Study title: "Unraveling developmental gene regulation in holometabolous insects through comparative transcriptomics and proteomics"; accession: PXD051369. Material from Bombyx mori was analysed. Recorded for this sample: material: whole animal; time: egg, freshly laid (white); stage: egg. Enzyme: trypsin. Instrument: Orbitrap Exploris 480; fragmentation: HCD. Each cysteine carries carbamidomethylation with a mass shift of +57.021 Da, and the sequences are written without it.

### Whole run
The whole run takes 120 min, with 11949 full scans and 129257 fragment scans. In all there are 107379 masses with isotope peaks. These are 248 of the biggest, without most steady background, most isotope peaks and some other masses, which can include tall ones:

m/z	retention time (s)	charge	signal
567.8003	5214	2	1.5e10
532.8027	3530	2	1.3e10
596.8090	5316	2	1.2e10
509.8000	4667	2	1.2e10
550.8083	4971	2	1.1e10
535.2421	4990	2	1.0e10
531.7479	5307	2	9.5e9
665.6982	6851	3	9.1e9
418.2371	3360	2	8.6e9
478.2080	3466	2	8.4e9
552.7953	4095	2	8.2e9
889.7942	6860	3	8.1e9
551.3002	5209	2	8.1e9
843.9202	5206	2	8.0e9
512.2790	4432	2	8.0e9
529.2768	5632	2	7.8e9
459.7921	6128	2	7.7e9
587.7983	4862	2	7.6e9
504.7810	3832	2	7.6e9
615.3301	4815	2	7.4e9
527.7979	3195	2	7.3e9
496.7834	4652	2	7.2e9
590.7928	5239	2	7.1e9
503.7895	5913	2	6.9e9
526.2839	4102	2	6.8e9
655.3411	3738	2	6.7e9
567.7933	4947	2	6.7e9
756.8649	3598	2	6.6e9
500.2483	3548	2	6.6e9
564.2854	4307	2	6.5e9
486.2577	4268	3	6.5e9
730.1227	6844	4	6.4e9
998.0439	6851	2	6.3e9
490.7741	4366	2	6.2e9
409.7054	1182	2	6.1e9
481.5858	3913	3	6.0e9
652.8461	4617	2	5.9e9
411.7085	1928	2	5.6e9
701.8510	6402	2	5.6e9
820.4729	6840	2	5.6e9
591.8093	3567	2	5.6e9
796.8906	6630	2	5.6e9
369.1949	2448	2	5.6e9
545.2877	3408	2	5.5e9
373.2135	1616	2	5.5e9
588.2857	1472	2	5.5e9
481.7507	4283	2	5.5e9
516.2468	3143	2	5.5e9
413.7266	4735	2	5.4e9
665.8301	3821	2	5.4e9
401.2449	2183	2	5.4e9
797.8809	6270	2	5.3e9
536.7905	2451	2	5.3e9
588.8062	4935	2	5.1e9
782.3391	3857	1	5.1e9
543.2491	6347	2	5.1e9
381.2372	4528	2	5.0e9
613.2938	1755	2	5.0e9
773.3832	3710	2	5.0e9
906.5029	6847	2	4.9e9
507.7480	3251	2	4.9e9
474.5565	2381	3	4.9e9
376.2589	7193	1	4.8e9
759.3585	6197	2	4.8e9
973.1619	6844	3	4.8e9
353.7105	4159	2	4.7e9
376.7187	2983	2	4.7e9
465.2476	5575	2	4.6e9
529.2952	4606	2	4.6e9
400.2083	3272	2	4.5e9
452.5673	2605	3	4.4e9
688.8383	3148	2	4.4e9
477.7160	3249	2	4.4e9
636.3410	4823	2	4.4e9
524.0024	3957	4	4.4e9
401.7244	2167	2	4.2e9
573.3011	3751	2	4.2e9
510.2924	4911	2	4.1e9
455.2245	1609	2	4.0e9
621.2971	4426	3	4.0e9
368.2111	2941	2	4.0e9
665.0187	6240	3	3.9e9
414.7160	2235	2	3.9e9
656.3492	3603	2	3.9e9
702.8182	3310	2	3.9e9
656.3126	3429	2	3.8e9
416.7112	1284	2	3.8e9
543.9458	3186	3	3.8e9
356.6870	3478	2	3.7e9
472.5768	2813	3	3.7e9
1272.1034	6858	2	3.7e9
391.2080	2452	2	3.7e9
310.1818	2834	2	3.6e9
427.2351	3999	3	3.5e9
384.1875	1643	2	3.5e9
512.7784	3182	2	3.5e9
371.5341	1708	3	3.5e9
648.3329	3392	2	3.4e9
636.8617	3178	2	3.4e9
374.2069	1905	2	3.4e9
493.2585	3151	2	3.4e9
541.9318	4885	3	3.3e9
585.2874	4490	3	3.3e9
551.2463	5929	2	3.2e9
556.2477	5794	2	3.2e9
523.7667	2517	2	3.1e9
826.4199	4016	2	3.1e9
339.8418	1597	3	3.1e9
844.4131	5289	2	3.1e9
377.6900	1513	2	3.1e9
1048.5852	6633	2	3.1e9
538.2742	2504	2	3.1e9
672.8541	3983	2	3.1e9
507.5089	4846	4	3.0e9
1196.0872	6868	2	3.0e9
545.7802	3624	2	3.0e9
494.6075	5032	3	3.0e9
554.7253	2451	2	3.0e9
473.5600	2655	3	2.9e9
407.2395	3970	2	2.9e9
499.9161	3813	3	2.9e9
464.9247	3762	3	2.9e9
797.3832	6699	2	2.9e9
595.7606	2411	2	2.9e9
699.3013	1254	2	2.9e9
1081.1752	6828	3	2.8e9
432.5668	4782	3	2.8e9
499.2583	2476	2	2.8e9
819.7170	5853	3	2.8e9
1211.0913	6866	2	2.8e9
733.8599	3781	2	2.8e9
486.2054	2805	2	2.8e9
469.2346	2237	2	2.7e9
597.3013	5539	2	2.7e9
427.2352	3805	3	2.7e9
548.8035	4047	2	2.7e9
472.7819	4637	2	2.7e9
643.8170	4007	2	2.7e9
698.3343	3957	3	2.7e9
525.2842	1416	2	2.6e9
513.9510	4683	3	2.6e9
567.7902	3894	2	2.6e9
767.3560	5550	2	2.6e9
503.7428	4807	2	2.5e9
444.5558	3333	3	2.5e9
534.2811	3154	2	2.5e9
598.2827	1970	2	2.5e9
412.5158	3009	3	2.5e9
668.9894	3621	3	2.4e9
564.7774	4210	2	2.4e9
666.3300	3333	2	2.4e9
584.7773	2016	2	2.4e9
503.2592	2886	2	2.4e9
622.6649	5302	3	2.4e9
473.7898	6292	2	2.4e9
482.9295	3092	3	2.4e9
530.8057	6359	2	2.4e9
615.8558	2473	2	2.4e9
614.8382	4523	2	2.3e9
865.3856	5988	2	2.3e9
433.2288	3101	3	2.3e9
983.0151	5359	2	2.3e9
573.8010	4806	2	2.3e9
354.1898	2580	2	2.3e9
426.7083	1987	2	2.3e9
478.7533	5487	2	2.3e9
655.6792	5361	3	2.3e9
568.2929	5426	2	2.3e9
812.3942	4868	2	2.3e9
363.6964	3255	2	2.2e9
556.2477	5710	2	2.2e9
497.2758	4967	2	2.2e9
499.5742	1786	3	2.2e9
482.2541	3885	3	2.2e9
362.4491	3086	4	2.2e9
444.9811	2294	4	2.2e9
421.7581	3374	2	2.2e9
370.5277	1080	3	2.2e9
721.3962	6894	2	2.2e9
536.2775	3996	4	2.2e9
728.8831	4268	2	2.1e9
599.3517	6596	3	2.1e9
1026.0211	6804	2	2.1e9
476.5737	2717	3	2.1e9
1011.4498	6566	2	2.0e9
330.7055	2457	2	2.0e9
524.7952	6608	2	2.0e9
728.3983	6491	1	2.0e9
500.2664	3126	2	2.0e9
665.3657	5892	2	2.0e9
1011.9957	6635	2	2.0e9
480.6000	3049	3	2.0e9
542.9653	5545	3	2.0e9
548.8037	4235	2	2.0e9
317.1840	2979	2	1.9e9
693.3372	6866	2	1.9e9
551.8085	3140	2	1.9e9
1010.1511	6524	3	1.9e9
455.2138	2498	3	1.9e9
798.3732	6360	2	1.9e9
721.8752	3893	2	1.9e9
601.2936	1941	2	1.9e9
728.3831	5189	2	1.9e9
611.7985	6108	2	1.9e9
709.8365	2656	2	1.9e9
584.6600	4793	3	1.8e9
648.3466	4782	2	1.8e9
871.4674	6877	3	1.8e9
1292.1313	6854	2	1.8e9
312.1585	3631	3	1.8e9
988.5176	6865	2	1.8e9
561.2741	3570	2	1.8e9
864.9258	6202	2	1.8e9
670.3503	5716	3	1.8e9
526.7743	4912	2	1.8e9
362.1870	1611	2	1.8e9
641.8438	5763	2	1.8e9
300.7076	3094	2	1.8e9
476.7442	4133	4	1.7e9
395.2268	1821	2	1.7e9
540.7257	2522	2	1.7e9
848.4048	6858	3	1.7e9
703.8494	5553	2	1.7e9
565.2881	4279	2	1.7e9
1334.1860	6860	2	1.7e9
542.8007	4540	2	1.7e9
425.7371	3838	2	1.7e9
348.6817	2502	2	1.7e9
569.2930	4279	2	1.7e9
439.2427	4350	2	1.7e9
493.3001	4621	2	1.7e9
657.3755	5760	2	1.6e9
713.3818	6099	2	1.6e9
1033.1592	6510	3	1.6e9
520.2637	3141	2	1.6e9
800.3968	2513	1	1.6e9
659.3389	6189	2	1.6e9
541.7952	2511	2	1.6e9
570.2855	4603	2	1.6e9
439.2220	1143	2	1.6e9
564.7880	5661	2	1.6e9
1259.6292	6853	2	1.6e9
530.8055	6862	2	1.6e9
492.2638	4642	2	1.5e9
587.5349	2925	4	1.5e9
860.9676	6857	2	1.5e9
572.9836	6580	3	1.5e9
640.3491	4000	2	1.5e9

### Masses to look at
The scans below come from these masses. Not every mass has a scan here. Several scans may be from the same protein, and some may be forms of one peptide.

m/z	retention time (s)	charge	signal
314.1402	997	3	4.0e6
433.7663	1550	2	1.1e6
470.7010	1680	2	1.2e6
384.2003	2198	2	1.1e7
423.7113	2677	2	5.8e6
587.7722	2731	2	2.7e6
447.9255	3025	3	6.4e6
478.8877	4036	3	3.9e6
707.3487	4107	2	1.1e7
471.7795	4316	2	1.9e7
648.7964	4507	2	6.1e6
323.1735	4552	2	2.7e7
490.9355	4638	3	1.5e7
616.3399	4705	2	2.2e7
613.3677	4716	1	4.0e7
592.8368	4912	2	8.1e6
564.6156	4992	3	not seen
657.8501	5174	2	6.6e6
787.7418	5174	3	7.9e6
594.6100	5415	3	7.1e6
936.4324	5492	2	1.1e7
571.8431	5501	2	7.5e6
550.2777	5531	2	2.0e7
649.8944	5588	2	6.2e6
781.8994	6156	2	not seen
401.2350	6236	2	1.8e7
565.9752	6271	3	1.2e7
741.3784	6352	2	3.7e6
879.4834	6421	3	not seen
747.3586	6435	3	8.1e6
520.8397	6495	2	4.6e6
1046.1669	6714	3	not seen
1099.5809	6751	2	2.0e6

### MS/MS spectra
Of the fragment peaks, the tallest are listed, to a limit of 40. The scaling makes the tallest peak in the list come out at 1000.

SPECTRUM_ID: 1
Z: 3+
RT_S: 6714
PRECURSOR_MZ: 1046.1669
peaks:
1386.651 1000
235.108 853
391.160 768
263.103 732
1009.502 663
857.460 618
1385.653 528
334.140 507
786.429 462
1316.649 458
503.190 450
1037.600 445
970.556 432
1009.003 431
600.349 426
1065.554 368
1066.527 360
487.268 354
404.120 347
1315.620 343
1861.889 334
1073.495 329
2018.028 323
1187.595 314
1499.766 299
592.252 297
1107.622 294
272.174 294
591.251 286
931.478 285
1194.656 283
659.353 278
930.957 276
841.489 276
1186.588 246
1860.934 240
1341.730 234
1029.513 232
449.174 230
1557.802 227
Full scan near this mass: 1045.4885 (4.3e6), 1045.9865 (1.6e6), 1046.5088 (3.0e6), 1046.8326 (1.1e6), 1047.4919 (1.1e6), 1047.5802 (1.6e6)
Peak identities:
y2 +PR 272.174
y4 +NT 487.268
y5 +I 600.349
y6 +W 786.429
y7 +A 857.460
y8 +L 970.556
y9 +H 1107.622
y10 +S 1194.656
y11 +F 1341.730
y13 +SE 1557.802
y16 +STD 1860.934
y16^2 930.957
y18^2 +GV 1009.003
y19^2 +I 1065.554
y23^2 1316.649
b2 +DF 263.103
b3 +A 334.140
b4 +G 391.160
a2 235.108
y18^2 isotope 1009.502
Top hit: DFAGIDCQVIGVSTDSEFSHLAWINTPR with an M+1 precursor (high, 99%)
From: thioredoxin-dependent peroxiredoxin (Q1HPQ1)

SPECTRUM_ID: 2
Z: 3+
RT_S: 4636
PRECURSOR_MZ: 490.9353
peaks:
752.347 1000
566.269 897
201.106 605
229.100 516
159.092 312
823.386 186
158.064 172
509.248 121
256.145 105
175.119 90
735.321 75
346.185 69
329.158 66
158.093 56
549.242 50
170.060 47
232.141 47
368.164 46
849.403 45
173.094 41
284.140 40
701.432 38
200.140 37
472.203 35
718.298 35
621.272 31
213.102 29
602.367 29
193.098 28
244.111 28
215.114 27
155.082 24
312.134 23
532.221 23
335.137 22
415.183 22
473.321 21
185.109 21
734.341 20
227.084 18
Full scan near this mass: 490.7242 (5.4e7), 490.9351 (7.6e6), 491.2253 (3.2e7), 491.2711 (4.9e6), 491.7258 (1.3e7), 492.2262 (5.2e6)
Peak identities:
y1 +R 175.119
y4 +GLK 473.321
y5 +E 602.367
y6 +V 701.432
y1-17 158.093
y3-17^2 200.140
b7-18 752.347
a2 173.094
Top hit: AENIENVVEGLKR (fairly high, 90%)
From: Achaete scute target 1 (A0A8R2ATZ6)

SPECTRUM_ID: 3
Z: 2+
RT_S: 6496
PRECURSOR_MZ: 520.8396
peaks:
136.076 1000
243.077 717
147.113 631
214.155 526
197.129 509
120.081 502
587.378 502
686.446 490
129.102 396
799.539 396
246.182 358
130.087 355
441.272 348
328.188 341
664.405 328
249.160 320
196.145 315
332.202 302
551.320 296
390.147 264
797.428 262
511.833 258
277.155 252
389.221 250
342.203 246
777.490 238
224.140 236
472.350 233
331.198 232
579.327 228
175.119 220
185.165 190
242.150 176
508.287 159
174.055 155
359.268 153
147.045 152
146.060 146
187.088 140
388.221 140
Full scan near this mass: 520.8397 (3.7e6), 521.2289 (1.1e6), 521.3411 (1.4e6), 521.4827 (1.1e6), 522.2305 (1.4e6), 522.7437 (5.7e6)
Peak identities:
y1 +K 147.113
y2 +V 246.182
y3 +L 359.268
y4 +L 472.350
y5 +D 587.378
y6 +V 686.446
b2 +QL 242.150
y1-18 129.102
y1-17 130.087
b2-18 224.140
b5-18 551.320
b6-18 664.405
b7-18 777.490
a2 214.155
parent-18^2 511.833
internal LVD 328.188
internal DLL 342.203
internal LLVD 441.272
Top hit: QLLVDLLVK (high, 99%)
From: Uncharacterized protein (101746622, A0A8R2AKZ3)

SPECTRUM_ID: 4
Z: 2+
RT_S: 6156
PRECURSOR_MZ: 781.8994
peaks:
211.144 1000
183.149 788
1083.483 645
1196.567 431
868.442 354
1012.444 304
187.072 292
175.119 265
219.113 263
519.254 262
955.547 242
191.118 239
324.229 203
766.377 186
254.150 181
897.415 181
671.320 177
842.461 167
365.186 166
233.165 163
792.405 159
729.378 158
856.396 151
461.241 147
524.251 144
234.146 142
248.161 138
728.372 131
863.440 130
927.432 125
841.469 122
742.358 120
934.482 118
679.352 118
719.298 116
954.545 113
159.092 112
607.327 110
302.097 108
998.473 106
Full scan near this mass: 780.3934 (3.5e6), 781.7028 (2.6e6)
Peak identities:
y2 +SK 234.146
y3 +M 365.186
y6 +SNI 679.352
y7 +S 766.377
y8 +M 897.415
y9 +D 1012.444
y10 +A 1083.483
y11 +I 1196.567
b3 +GVP 254.150
y4-17 461.241
internal PLI 324.229
Top hit: GVPLIADMSSNIMSK (high, 99%)
From: Phosphoserine aminotransferase (692964, Q2F5M8)
Likely interfering peptide: AFIEINEEGAEAAAANAFTM[Oxidation]TR/3 at m/z 781.70, with y1 175.119, b2 219.113, y4 524.251, y5 671.320, y6 742.358, y7 856.396, y8 927.432, y9 998.473

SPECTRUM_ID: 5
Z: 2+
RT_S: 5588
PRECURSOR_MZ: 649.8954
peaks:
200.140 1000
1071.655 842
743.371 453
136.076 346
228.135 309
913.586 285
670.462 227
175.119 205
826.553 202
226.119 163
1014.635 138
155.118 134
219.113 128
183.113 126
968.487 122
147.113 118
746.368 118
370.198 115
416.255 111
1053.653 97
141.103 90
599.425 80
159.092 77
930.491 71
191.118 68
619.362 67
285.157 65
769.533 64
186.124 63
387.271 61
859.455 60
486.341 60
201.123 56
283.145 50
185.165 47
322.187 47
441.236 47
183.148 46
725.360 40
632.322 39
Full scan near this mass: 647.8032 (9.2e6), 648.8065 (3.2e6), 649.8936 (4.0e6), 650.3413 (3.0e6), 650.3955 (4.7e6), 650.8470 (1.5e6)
Peak identities:
y1 +R 175.119
y3 +IV 387.271
y4 +V 486.341
y5 +L 599.425
y6 +A 670.462
y7 +V 769.533
y8 +G 826.553
y9 +S 913.586
y10 +T 1014.635
y11 +G 1071.655
b2 +NI 228.135
b3 +G 285.157
y11-18 1053.653
a2 200.140
Top hit: NIGTSGVALVIVR (high, 99%)
From: Phosphoserine aminotransferase (692964, Q2F5M8)

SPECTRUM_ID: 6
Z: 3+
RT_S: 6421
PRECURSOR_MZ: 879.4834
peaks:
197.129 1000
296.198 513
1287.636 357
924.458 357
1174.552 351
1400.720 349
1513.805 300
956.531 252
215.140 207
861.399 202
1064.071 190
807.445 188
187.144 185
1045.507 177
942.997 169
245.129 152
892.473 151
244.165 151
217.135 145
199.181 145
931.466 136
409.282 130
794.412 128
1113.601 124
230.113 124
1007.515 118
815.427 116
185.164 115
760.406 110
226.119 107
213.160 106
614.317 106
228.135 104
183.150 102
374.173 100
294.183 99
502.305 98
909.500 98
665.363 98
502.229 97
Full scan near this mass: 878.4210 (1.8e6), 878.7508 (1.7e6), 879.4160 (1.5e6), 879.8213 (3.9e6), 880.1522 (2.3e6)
Peak identities:
y5 502.305
y6 +Y 665.363
y7 +E 794.412
y8 +H 931.466
y9 +N 1045.507
y10 +E 1174.552
y11 +I 1287.636
y12 +L 1400.720
y13 +L 1513.805
y16^2 +GNV 892.473
y17^2 +T 942.997
y18^2 +E 1007.515
y20^2 +VL 1113.601
b2 +LT 215.140
b2-18 197.129
b3-18 294.183
a2 187.144
internal VL-28 185.164
internal VL 213.160
internal PVV 296.198
internal PVVL 409.282
Top hit: LTPVVLETGNVLLIENHEYGQGLK (high, 99%)
From: Uncharacterized protein (101746622, A0A8R2AKZ3)

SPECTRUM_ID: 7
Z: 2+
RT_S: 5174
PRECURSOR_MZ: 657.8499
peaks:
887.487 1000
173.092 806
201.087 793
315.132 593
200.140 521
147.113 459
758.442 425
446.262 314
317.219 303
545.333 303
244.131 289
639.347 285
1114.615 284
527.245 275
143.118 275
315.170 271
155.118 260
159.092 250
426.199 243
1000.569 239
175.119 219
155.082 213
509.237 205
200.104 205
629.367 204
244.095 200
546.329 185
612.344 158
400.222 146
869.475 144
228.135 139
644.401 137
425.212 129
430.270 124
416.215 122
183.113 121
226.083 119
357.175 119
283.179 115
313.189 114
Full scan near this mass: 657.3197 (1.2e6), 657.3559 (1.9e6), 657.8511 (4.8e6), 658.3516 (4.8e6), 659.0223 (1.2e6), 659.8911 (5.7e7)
Compared with scan 2, this peptide measures about 156.10 Da lighter. Shifted by that mass: that scan's y4 to 317.219 (y3 here), y5 to 446.262 (y4 here), y6 to 545.333 (y5 here).
Peak identities:
y1 +K 147.113
y3 +GL 317.219
y4 +E 446.262
y5 +V 545.333
y6 +V 644.401
y7 +N 758.442
y8 +E 887.487
y9 +I 1000.569
y10 +N 1114.615
b2 +AE 201.087
b3 +N 315.132
y8-18 869.475
a2 173.092
internal NI-28 200.140
internal EN-18 226.083
internal NI 228.135
internal EN 244.095
internal NVV 313.189
internal ENI 357.175
Top hit: AENIENVVEGLK (high, 99%)
From: Achaete scute target 1 (A0A8R2ATZ6)

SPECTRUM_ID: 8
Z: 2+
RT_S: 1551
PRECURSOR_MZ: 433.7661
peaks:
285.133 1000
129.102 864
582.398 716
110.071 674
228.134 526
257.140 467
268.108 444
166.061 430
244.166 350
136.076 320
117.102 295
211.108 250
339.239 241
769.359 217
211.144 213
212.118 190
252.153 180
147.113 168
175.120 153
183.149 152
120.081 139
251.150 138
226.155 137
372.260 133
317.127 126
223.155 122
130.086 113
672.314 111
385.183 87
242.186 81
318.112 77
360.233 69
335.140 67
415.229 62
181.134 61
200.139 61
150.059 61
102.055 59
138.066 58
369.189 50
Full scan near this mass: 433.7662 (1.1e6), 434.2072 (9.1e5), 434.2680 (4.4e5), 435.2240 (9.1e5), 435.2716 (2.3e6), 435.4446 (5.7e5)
Peak identities:
y1 +K 147.113
y2 +P 244.166
y3 +K 372.260
y5 +PL 582.398
y6^2 +H 360.233
b2 +FH 285.133
y1-18 129.102
y1-17 130.086
y2-18 226.155
a2 257.140
internal PLK 339.239
imm. H 110.071
imm. F 120.081
Top hit: FHPLKPK (high, 99%)
From: Achaete scute target 1 (A0A8R2ATZ6)

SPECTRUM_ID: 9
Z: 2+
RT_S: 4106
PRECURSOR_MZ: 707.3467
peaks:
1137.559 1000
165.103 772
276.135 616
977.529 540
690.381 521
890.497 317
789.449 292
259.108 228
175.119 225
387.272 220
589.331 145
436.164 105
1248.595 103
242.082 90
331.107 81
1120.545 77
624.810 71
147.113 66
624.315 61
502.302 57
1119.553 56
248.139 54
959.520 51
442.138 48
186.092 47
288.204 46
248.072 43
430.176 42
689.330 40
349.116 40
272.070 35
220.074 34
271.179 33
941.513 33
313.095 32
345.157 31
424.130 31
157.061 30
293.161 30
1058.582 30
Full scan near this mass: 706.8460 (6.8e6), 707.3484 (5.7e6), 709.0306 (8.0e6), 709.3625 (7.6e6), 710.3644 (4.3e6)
Peak identities:
y1 +R 175.119
y2 +L 288.204
y3 +V 387.272
y4 +D 502.302
y5 +S 589.331
y6 +T 690.381
y7 +V 789.449
y8 +T 890.497
y9 +S 977.529
y10 +C 1137.559
b2 +FQ 276.135
b3 +C 436.164
y2-17 271.179
y9-18 959.520
y10-18 1119.553
y11-17 1248.595
b2-17 259.108
a2 248.139
internal CS-28 220.074
internal CS 248.072
internal CST-18 331.107
internal CST 349.116
Top hit: FQCSTVTSDVLR with an M+1 precursor (high, 99%)
From: Achaete scute target 1 (A0A8R2ATZ6)

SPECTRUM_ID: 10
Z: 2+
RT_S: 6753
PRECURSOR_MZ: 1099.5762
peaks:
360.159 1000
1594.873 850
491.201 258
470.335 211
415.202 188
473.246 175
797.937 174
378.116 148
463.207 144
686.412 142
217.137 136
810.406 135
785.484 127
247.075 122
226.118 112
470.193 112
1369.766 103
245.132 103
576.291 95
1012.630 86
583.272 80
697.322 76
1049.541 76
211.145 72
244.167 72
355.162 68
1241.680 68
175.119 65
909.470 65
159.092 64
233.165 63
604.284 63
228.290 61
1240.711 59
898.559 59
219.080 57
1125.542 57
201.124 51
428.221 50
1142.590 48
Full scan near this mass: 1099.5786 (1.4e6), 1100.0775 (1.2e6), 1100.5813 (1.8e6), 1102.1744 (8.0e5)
Peak identities:
y4 470.335
y6 +SE 686.412
y7 +V 785.484
y8 +I 898.559
y11 +DIN 1240.711
y12 +E 1369.766
y14 +PQ 1594.873
y14^2 797.937
b2 +LM 245.132
b3 +D 360.159
b4 +M 491.201
b5 +I 604.284
a2 217.137
a4 463.207
a5 576.291
internal IP 211.145
internal MD-28 219.080
internal PQ 226.118
internal MD 247.075
internal PQE 355.162
internal MDM 378.116
internal PQEDI 583.272
Top hit: LMDMIPQEDINIVSEPLIK (high, 99%)
From: Achaete scute target 1 (A0A8R2ATZ6)

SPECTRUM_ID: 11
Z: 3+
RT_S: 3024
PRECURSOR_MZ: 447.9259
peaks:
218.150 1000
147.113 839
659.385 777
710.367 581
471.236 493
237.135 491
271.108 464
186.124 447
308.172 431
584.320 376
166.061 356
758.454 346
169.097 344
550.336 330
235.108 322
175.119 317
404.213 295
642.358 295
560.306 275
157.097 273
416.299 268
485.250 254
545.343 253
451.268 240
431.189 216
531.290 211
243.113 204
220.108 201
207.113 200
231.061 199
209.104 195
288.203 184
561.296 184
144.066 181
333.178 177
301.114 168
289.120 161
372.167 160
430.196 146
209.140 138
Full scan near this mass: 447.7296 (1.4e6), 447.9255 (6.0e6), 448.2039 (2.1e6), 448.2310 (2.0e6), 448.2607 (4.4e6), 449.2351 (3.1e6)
Peak identities:
y1 +K 147.113
y3 +LR 416.299
y4 +E 545.343
y5 +N 659.385
y6 +V 758.454
b2 +VH 237.135
b3 +A 308.172
b4 +Y 471.236
b5 +I 584.320
y5-17 642.358
a2 209.140
internal HAY 372.167
internal HAYI 485.250
Top hit: VHAYIVNELRK (high, 99%)
From: Achaete scute target 1 (A0A8R2ATZ6)

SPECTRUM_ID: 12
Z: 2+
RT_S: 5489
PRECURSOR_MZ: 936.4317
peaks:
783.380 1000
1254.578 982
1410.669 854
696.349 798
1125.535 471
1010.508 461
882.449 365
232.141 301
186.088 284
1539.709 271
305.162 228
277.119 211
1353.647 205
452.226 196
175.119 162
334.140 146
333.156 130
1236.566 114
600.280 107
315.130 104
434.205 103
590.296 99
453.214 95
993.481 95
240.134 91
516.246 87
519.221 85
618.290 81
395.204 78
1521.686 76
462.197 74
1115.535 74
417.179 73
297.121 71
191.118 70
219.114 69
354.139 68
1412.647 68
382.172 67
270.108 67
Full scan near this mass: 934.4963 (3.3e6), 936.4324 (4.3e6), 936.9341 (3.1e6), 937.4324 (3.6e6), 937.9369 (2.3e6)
Peak identities:
y1 +R 175.119
y2 +G 232.141
y3 +Y 395.204
y4 +G 452.226
y6 +PF 696.349
y7 +S 783.380
y8 +V 882.449
y9 +Q 1010.508
y10 +D 1125.535
y11 +E 1254.578
y12 +V 1353.647
y13 +G 1410.669
y14 +E 1539.709
b3 +GGA 186.088
b4 +F 333.156
b5 +E 462.197
b6 +G 519.221
b7 +V 618.290
y9-17 993.481
y11-18 1236.566
b7-18 600.280
a4 305.162
a5 434.205
a7 590.296
internal AF-28 191.118
internal AF 219.114
internal FE 277.119
internal FEG 334.140
Top hit: GGAFEGVEDQVSPFGYGR (high, 99%)
From: Achaete scute target 1 (A0A8R2ATZ6)

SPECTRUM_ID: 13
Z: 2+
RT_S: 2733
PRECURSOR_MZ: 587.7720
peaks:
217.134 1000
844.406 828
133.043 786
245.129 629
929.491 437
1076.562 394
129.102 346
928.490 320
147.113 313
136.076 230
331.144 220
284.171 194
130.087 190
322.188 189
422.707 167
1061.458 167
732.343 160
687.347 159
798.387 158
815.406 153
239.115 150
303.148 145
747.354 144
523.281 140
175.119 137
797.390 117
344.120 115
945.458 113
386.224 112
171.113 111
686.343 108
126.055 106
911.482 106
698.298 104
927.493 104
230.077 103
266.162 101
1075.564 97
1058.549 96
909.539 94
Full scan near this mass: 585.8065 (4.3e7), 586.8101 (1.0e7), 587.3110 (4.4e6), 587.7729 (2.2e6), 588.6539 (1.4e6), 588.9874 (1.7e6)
Peak identities:
y1 +K 147.113
y7 747.354
y8 +P 844.406
y8^2 422.707
y10 +GC 1061.458
b2 +IG 171.113
b3 +C 331.144
y1-18 129.102
y1-17 130.087
a3 303.148
imm. C(cam) 133.043
Top hit: IGCPGDDALEK (high, 99%)
From: Phosphoserine aminotransferase (692964, Q2F5M8)

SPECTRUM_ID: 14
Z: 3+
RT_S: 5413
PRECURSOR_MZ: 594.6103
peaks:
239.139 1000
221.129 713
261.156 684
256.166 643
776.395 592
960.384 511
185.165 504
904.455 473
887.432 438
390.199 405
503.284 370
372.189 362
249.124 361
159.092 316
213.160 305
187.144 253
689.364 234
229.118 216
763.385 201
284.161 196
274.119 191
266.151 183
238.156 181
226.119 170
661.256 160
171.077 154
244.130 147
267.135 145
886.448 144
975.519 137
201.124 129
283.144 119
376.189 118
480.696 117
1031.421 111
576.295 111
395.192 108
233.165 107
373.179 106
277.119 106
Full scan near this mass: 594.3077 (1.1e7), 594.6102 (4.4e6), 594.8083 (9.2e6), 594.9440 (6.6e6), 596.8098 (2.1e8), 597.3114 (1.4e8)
Peak identities: none made
Top hit: not identified

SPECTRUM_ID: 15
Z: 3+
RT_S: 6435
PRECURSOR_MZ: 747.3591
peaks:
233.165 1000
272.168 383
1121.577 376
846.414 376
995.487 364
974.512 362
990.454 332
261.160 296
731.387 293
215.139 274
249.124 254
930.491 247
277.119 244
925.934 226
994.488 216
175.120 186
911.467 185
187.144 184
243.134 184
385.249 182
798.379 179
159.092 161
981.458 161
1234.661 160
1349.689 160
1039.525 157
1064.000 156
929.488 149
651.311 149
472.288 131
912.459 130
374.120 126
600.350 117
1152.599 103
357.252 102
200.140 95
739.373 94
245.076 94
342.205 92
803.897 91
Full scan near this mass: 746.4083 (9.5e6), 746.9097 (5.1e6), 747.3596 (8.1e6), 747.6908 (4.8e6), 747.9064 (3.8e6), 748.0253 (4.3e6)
Peak identities:
y1 +R 175.120
y4 +SLP 472.288
y5 +Q 600.350
y6 +M 731.387
y7 +D 846.414
y8 +K 974.512
y9 +F 1121.577
y10 +L 1234.661
y11 +D 1349.689
y12^2 +Q 739.373
y13^2 +E 803.897
y15^2 +DE 925.934
y16^2 +E 990.454
b2 +LF 261.160
y16-18^2 981.458
a2 233.165
internal ED 245.076
internal FE-28 249.124
internal FE 277.119
internal EDE 374.120
Top hit: LFEDEEQDLFKDMQSLPR (high, 99%)
From: Achaete scute target 1 (A0A8R2ATZ6)

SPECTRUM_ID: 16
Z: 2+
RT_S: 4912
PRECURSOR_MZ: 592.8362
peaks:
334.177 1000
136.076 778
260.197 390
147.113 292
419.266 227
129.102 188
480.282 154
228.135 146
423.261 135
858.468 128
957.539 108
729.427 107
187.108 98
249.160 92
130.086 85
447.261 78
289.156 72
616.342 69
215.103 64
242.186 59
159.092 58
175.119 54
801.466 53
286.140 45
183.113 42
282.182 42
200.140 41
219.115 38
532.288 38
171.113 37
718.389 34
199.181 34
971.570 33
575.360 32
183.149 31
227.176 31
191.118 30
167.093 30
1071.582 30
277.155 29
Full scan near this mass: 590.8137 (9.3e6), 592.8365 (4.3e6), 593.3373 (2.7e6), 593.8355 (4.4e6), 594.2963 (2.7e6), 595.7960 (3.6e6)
Peak identities:
y1 +R 175.119
y5 616.342
y6 +I 729.427
y7 +E 858.468
y8 +V 957.539
y9 +N 1071.582
b2 +LN 228.135
a2 200.140
Top hit: LNVEIQDVVR (fairly high, 90%)
From: Phosphoserine aminotransferase (692964, Q2F5M8)

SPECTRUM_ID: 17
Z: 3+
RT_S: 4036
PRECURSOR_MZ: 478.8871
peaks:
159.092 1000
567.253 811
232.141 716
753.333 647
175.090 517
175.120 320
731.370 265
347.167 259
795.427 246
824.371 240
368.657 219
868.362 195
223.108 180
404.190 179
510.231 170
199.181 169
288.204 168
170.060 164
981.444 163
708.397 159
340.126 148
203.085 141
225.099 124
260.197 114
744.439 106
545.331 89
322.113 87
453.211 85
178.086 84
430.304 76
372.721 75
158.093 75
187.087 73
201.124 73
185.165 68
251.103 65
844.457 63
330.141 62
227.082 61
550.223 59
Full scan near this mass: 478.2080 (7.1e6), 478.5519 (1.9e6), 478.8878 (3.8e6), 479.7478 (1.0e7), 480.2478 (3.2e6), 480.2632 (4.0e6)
Peak identities:
y1 +R 175.120
y3 +ND 404.190
y4 +Y 567.253
y5 +W 753.333
y6 +D 868.362
y7 +L 981.444
b4 453.211
y1-17 158.093
y4-17 550.223
y5-17^2 368.657
a2 201.124
internal SH 225.099
internal DSH-18 322.113
internal DSH 340.126
imm. W 159.092
Top hit: LDSHLDWYNDR with an M+1 precursor (high, 99%)
From: Uncharacterized protein (101746622, A0A8R2AKZ3)

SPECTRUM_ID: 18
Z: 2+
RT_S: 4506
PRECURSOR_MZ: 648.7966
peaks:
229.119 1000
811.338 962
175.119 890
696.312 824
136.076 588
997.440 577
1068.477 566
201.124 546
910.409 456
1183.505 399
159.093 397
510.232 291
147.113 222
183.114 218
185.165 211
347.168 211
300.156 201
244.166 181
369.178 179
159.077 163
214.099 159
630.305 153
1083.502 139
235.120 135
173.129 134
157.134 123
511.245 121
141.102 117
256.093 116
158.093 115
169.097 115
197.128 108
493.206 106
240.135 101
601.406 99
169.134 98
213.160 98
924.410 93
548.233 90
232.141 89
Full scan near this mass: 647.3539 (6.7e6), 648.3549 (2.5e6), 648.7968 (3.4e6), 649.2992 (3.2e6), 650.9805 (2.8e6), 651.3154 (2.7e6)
Peak identities:
y1 +R 175.119
y3 +GD 347.168
y4 +Y 510.232
y5 +W 696.312
y6 +D 811.338
y7 +V 910.409
y8 +S 997.440
y9 +A 1068.477
y10 +D 1183.505
b2 +LD 229.119
b3 +A 300.156
y1-17 158.093
y4-17 493.206
b4-18 369.178
a2 201.124
internal AS 159.077
imm. Y 136.076
imm. W 159.093
Top hit: LDASVDWYGDR (high, 99%)
From: Uncharacterized protein (101746622, A0A8R2AKZ3)

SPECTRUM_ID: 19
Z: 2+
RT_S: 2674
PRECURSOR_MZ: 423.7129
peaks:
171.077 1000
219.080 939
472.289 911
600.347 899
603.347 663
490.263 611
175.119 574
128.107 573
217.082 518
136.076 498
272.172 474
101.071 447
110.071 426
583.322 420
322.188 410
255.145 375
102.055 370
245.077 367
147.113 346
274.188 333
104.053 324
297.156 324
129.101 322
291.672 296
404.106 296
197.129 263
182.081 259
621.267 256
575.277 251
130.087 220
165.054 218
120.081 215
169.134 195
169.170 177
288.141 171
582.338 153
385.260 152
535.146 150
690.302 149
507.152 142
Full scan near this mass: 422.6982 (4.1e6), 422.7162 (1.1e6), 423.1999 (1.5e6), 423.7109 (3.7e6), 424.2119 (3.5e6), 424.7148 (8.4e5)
Against scan 15, the neutral mass is about 1393.64 Da lighter. Recurring here: that scan's y1, y4 and y5.
Peak identities:
y1 +R 175.119
y2 +P 272.172
y3 +L 385.260
y4 +S 472.289
y5 +Q 600.347
y2-17 255.145
y5-18 582.338
y5-17 583.322
y5-18^2 291.672
a2 219.080
imm. Q 101.071
imm. M 104.053
Top hit: DMQSLPR (high, 99%)
From: Achaete scute target 1 (A0A8R2ATZ6)

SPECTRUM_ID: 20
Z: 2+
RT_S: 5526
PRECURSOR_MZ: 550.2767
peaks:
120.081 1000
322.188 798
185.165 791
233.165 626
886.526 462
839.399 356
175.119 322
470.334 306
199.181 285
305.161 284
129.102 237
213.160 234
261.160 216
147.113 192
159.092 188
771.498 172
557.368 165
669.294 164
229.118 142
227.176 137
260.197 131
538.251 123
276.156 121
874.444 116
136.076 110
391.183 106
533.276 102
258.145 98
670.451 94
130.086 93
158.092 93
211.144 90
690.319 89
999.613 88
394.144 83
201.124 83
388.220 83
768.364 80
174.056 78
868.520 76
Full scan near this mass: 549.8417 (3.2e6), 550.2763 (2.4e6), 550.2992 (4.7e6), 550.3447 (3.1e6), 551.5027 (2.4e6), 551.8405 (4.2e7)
Peak identities:
y1 +K 147.113
y2 +E 276.156
y3 +D 391.183
y4 +F 538.251
y5 +M 669.294
y6 +V 768.364
y7 +A 839.399
b2 +FI 261.160
y1-18 129.102
y1-17 130.086
y2-18 258.145
a2 233.165
internal MFD 394.144
imm. F 120.081
Top hit: FIAVMFDEK (high, 99%)
From: Achaete scute target 1 (A0A8R2ATZ6)
Likely interfering peptide: VLDTLSPILK/2 at m/z 549.84, with b2 213.160, y2 260.197, y4 470.334, y5 557.368, y6 670.451, y7 771.498, y8 886.526, y9 999.613

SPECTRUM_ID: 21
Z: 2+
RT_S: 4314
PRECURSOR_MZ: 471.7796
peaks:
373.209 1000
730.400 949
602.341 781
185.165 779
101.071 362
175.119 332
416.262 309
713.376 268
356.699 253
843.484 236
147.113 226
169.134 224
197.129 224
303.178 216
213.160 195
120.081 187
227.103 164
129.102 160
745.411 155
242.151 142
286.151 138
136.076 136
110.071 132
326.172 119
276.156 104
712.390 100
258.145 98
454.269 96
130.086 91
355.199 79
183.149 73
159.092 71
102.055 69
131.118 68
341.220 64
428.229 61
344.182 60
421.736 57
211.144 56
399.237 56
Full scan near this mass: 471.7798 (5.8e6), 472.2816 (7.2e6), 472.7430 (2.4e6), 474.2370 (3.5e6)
Peak identities:
y1 +R 175.119
y2 +Q 303.178
y3 +I 416.262
y4 +W 602.341
y5 +Q 730.400
y6 +L 843.484
b2 +VL 213.160
b3 +Q 341.220
y2-17 286.151
y3-17 399.237
y5-17 713.376
a2 185.165
internal LQ 242.151
internal LQW 428.229
imm. Q 101.071
imm. W 159.092
Top hit: VLQWIQR (high, 99%)
From: Phosphoserine aminotransferase (692964, Q2F5M8)

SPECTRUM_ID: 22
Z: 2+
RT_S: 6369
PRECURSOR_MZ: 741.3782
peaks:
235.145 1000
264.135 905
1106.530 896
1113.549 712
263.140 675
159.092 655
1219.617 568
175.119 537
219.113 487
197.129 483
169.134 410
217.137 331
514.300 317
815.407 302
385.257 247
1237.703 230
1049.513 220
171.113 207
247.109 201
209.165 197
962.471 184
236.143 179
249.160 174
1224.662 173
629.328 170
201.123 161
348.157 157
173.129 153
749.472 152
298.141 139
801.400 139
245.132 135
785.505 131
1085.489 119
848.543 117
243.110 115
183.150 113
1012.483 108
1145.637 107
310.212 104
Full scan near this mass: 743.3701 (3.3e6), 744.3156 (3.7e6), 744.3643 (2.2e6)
Peak identities:
y1 +R 175.119
y3 +PL 385.257
y4 +E 514.300
y5 +D 629.328
y6 +W 815.407
y7 +F 962.471
y8 +S 1049.513
y9 +G 1106.530
y10 +I 1219.617
b2 +VY 263.140
b2-18 245.132
a2 235.145
internal IG 171.113
imm. W 159.092
Top hit: VYIGSFWDEPLR (high, 99%)
From: Achaete scute target 1 (A0A8R2ATZ6)

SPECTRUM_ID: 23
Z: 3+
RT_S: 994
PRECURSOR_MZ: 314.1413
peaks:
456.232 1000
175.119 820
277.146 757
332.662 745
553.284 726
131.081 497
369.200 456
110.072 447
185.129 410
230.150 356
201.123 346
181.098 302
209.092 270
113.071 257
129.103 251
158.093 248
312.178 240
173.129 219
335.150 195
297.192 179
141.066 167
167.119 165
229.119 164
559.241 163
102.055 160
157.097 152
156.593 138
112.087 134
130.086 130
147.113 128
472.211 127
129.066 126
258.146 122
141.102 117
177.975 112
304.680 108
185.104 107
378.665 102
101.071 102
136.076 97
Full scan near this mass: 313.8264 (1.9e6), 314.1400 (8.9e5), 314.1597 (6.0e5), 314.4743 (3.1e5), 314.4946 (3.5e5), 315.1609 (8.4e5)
Peak identities: none made
Top hit: no confident match

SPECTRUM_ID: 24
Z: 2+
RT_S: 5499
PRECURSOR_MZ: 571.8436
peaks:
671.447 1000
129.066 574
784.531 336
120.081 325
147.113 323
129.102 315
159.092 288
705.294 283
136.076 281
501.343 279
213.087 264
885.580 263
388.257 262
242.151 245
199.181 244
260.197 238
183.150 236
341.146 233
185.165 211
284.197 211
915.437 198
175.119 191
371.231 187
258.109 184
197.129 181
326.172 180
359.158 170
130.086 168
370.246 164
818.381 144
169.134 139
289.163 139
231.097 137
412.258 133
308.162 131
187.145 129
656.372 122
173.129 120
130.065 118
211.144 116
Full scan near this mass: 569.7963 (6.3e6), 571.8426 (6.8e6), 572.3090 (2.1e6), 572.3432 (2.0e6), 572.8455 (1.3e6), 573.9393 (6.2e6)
Peak identities:
y1 +K 147.113
y2 +L 260.197
y3 +Q 388.257
y4 +I 501.343
y6 +GL 671.447
y7 +L 784.531
y8 +T 885.580
b2 +GA 129.066
b3 +E 258.109
b4 +T 359.158
y1-18 129.102
y1-17 130.086
y3-18 370.246
y3-17 371.231
b4-18 341.146
internal ET-18 213.087
internal ET 231.097
internal IQ 242.151
internal LGL 284.197
internal GLIQ 412.258
Top hit: GAETLGLIQLK (high, 99%)
From: Phosphoserine aminotransferase (692964, Q2F5M8)

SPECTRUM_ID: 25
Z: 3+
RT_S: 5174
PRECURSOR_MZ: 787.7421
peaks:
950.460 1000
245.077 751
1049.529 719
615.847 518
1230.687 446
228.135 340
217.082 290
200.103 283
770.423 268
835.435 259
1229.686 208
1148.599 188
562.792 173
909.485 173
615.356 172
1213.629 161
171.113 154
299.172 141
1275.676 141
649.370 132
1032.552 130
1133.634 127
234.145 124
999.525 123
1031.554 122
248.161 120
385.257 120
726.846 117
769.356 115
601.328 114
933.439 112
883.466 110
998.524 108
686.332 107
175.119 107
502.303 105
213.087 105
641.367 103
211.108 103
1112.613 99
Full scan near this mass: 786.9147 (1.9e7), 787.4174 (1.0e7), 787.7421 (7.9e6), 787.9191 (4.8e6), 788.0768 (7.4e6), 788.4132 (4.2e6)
Peak identities:
y4 502.303
y5 +F 649.370
y7 +GE 835.435
y8 +N[Deamidated] 950.460
y9 +V 1049.529
y10 +V 1148.599
b2 +VQ 228.135
b8 883.466
b12 1213.629
y8-17 933.439
b2-17 211.108
b11-18^2 562.792
Top hit: VQKPAPDFSATAVVN[Deamidated]GEFNQLK (fairly high, 90%)
From: thioredoxin-dependent peroxiredoxin (Q1HPQ1)

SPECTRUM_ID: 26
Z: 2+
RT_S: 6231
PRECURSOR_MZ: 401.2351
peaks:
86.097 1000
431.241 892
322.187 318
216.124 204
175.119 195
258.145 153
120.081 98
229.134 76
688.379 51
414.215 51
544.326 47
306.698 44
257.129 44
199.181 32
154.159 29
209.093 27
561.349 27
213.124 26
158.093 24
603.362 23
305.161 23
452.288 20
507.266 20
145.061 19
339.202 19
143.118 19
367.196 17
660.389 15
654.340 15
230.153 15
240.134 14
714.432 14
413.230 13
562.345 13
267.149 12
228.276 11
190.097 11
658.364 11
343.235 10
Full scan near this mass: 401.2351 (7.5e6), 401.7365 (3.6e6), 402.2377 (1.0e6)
Peak identities: none made
Top hit: unknown

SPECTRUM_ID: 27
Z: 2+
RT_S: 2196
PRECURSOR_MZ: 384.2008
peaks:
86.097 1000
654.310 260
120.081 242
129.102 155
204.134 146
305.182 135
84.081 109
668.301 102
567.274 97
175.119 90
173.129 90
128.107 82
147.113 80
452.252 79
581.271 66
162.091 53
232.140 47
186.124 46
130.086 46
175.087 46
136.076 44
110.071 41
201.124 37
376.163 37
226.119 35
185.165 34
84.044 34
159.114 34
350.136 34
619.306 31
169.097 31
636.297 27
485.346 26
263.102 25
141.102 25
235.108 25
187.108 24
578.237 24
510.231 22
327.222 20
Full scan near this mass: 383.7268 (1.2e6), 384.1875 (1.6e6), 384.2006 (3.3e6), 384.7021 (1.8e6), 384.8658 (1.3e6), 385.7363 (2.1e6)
Peak identities:
y1 +K 147.113
y2 +G 204.134
y3 +T 305.182
y4 +F 452.252
y5 +D 567.274
y6 +S 654.310
b2 +LS 201.124
y1-18 129.102
y1-17 130.086
y2-18 186.124
y2-17 187.108
y6-18 636.297
a2 173.129
internal DF-28 235.108
internal DF 263.102
internal SDF 350.136
imm. K-17 84.081
imm. L/I 86.097
imm. F 120.081
Top hit: LSDFTGK (high, 99%)
From: thioredoxin-dependent peroxiredoxin (Q1HPQ1)

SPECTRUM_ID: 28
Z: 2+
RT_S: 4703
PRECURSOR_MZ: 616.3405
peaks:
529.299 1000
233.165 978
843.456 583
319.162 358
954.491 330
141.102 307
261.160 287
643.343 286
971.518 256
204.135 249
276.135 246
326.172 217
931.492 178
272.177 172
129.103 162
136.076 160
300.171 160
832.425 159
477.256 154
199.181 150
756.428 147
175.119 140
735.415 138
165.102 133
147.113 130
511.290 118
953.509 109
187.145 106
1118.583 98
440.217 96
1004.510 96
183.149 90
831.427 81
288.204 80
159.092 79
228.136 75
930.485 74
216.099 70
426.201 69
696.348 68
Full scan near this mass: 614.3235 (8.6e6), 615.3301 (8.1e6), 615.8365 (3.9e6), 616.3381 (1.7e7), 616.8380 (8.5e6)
Peak identities:
y1 +K 147.113
y2 +G 204.135
y3 +D 319.162
y5 +PI 529.299
y6 +N 643.343
y7 +L 756.428
y8 +S 843.456
y9 +Q 971.518
y10 +F 1118.583
b2 +IF 261.160
y1-18 129.103
y5-18 511.290
y9-18 953.509
y9-17 954.491
y9-18^2 477.256
a2 233.165
internal QS 216.099
internal LN 228.136
internal FQ 276.135
internal PID 326.172
internal NPID 440.217
Top hit: IFQSLNPIDGK (high, 99%)
From: Achaete scute target 1 (A0A8R2ATZ6)

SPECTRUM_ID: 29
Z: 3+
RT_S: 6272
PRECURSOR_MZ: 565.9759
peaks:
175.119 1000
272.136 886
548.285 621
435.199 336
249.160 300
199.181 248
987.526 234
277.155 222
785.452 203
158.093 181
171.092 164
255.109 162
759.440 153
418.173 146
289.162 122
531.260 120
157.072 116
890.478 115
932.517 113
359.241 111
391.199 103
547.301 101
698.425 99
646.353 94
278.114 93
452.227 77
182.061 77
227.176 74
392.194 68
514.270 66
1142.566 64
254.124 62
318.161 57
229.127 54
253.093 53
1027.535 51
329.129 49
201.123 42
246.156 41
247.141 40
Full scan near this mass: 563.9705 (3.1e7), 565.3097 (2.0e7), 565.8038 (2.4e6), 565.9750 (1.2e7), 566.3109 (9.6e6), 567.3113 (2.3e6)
Peak identities:
y1 +R 175.119
y2 +A 246.156
y3 +I 359.241
y6 +ATD 646.353
y7 +L 759.440
y8 +M 890.478
y9 +H 1027.535
y9^2 514.270
y10 +D 1142.566
b2 +LL 227.176
y1-17 158.093
y2-17 229.127
a2 199.181
Top hit: LLEVVDHMLATDIAR (high, 99%)
From: Achaete scute target 1 (A0A8R2ATZ6)

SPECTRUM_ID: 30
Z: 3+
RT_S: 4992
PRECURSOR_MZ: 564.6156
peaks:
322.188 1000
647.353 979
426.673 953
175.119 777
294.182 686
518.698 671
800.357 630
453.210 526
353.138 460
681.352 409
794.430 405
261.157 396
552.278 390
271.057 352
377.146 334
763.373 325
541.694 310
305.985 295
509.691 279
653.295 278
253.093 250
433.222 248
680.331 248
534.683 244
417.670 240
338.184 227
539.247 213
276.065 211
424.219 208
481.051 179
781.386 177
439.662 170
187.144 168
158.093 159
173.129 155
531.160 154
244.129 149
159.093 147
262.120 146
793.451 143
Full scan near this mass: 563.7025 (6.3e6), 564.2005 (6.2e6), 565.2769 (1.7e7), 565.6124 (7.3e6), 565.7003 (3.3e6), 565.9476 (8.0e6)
Peak identities:
y6 793.451
y12^2 681.352
Top hit: IGCPGDDALEKEFLK (low, 60%)
From: Phosphoserine aminotransferase (692964, Q2F5M8), if the peptide is right
Likely interfering peptide: SLHDVQTLFNDYNK/3 at m/z 565.28, with y2 261.157, b3 338.184, y3 424.219, b4 453.210, y4 539.247, b5 552.278, b6 680.331, b7 781.386, y6 800.357

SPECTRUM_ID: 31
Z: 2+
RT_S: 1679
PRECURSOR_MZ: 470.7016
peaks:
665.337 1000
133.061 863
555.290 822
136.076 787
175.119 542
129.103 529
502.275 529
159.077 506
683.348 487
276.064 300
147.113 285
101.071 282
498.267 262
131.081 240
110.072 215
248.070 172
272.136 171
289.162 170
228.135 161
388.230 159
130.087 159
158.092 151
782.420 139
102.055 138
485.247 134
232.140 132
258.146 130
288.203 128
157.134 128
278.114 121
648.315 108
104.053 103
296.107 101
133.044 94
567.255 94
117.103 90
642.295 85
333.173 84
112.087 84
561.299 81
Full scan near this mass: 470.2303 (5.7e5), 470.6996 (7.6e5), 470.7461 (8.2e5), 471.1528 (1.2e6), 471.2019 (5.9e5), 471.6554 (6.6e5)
Peak identities:
y1 +R 175.119
y2 +N 289.162
y3 +V 388.230
y4 +N 502.275
y5 +Y 665.337
y5^2 333.173
b2 +DC 276.064
y1-17 158.092
y2-17 272.136
y4-17 485.247
y5-17 648.315
a2 248.070
internal YN 278.114
imm. R-17 112.087
imm. C(cam) 133.044
imm. Y 136.076
Top hit: DCYNVNR (high, 98%)
From: Uncharacterized protein (101746622, A0A8R2AKZ3)

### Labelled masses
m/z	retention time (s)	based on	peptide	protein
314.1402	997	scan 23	unknown	-
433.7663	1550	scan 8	FHPLKPK	Achaete scute target 1 (A0A8R2ATZ6)
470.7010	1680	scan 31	DCYNVNR	Uncharacterized protein (A0A8R2AKZ3)
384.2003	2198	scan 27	LSDFTGK	thioredoxin-dependent peroxiredoxin (Q1HPQ1)
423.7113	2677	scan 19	DMQSLPR	Achaete scute target 1 (A0A8R2ATZ6)
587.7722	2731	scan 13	IGCPGDDALEK	Phosphoserine aminotransferase (Q2F5M8)
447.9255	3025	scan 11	VHAYIVNELRK	Achaete scute target 1 (A0A8R2ATZ6)
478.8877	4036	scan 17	LDSHLDWYNDR with an M+1 precursor	Uncharacterized protein (A0A8R2AKZ3)
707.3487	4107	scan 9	FQCSTVTSDVLR with an M+1 precursor	Achaete scute target 1 (A0A8R2ATZ6)
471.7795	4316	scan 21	VLQWIQR	Phosphoserine aminotransferase (Q2F5M8)
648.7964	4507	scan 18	LDASVDWYGDR	Uncharacterized protein (A0A8R2AKZ3)
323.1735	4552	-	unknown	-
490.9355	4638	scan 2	AENIENVVEGLKR	Achaete scute target 1 (A0A8R2ATZ6)
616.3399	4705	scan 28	IFQSLNPIDGK	Achaete scute target 1 (A0A8R2ATZ6)
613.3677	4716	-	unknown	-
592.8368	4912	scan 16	LNVEIQDVVR	Phosphoserine aminotransferase (Q2F5M8)
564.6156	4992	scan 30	IGCPGDDALEKEFLK (uncertain)	Phosphoserine aminotransferase (Q2F5M8), if the peptide is right
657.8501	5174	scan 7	AENIENVVEGLK	Achaete scute target 1 (A0A8R2ATZ6)
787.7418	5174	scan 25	VQKPAPDFSATAVVN[Deamidated]GEFNQLK	thioredoxin-dependent peroxiredoxin (Q1HPQ1)
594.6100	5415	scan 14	unknown	-
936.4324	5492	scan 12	GGAFEGVEDQVSPFGYGR	Achaete scute target 1 (A0A8R2ATZ6)
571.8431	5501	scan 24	GAETLGLIQLK	Phosphoserine aminotransferase (Q2F5M8)
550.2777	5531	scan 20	FIAVMFDEK	Achaete scute target 1 (A0A8R2ATZ6)
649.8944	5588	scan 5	NIGTSGVALVIVR	Phosphoserine aminotransferase (Q2F5M8)
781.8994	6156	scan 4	GVPLIADMSSNIMSK	Phosphoserine aminotransferase (Q2F5M8)
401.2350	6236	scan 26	unknown	-
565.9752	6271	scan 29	LLEVVDHMLATDIAR	Achaete scute target 1 (A0A8R2ATZ6)
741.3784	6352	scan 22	VYIGSFWDEPLR	Achaete scute target 1 (A0A8R2ATZ6)
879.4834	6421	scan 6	LTPVVLETGNVLLIENHEYGQGLK	Uncharacterized protein (A0A8R2AKZ3)
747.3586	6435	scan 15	LFEDEEQDLFKDMQSLPR	Achaete scute target 1 (A0A8R2ATZ6)
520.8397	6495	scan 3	QLLVDLLVK	Uncharacterized protein (A0A8R2AKZ3)
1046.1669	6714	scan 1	DFAGIDCQVIGVSTDSEFSHLAWINTPR with an M+1 precursor	thioredoxin-dependent peroxiredoxin (Q1HPQ1)
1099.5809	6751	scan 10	LMDMIPQEDINIVSEPLIK	Achaete scute target 1 (A0A8R2ATZ6)

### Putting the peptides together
- Scans 1, 25 and 27: 3 peptides of thioredoxin-dependent peroxiredoxin (Q1HPQ1). These scans cover residues 36-64 and 92-119 of its 227 residues.
- Scans 2, 7, 8, 9, 10, 11, 12, 15, 19, 20, 22, 28 and 29: 13 peptides of Achaete scute target 1 (A0A8R2ATZ6). These scans cover residues 12-24, 94-102, 133-144, 249-260, 267-284, 303-313, 368-426 and 451-461 of its 532 residues.
- Scans 3, 6, 17, 18 and 31: 5 peptides of Uncharacterized protein (101746622, A0A8R2AKZ3). These scans cover residues 68-74, 193-201, 288-298 and 367-401 of its 425 residues.
- Scans 4, 5, 13, 16, 21 and 24: 6 peptides of Phosphoserine aminotransferase (692964, Q2F5M8). These scans cover residues 49-58, 165-179, 196-208, 249-255, 302-312 and 317-327 of its 364 residues. Scan 30 may belong here too.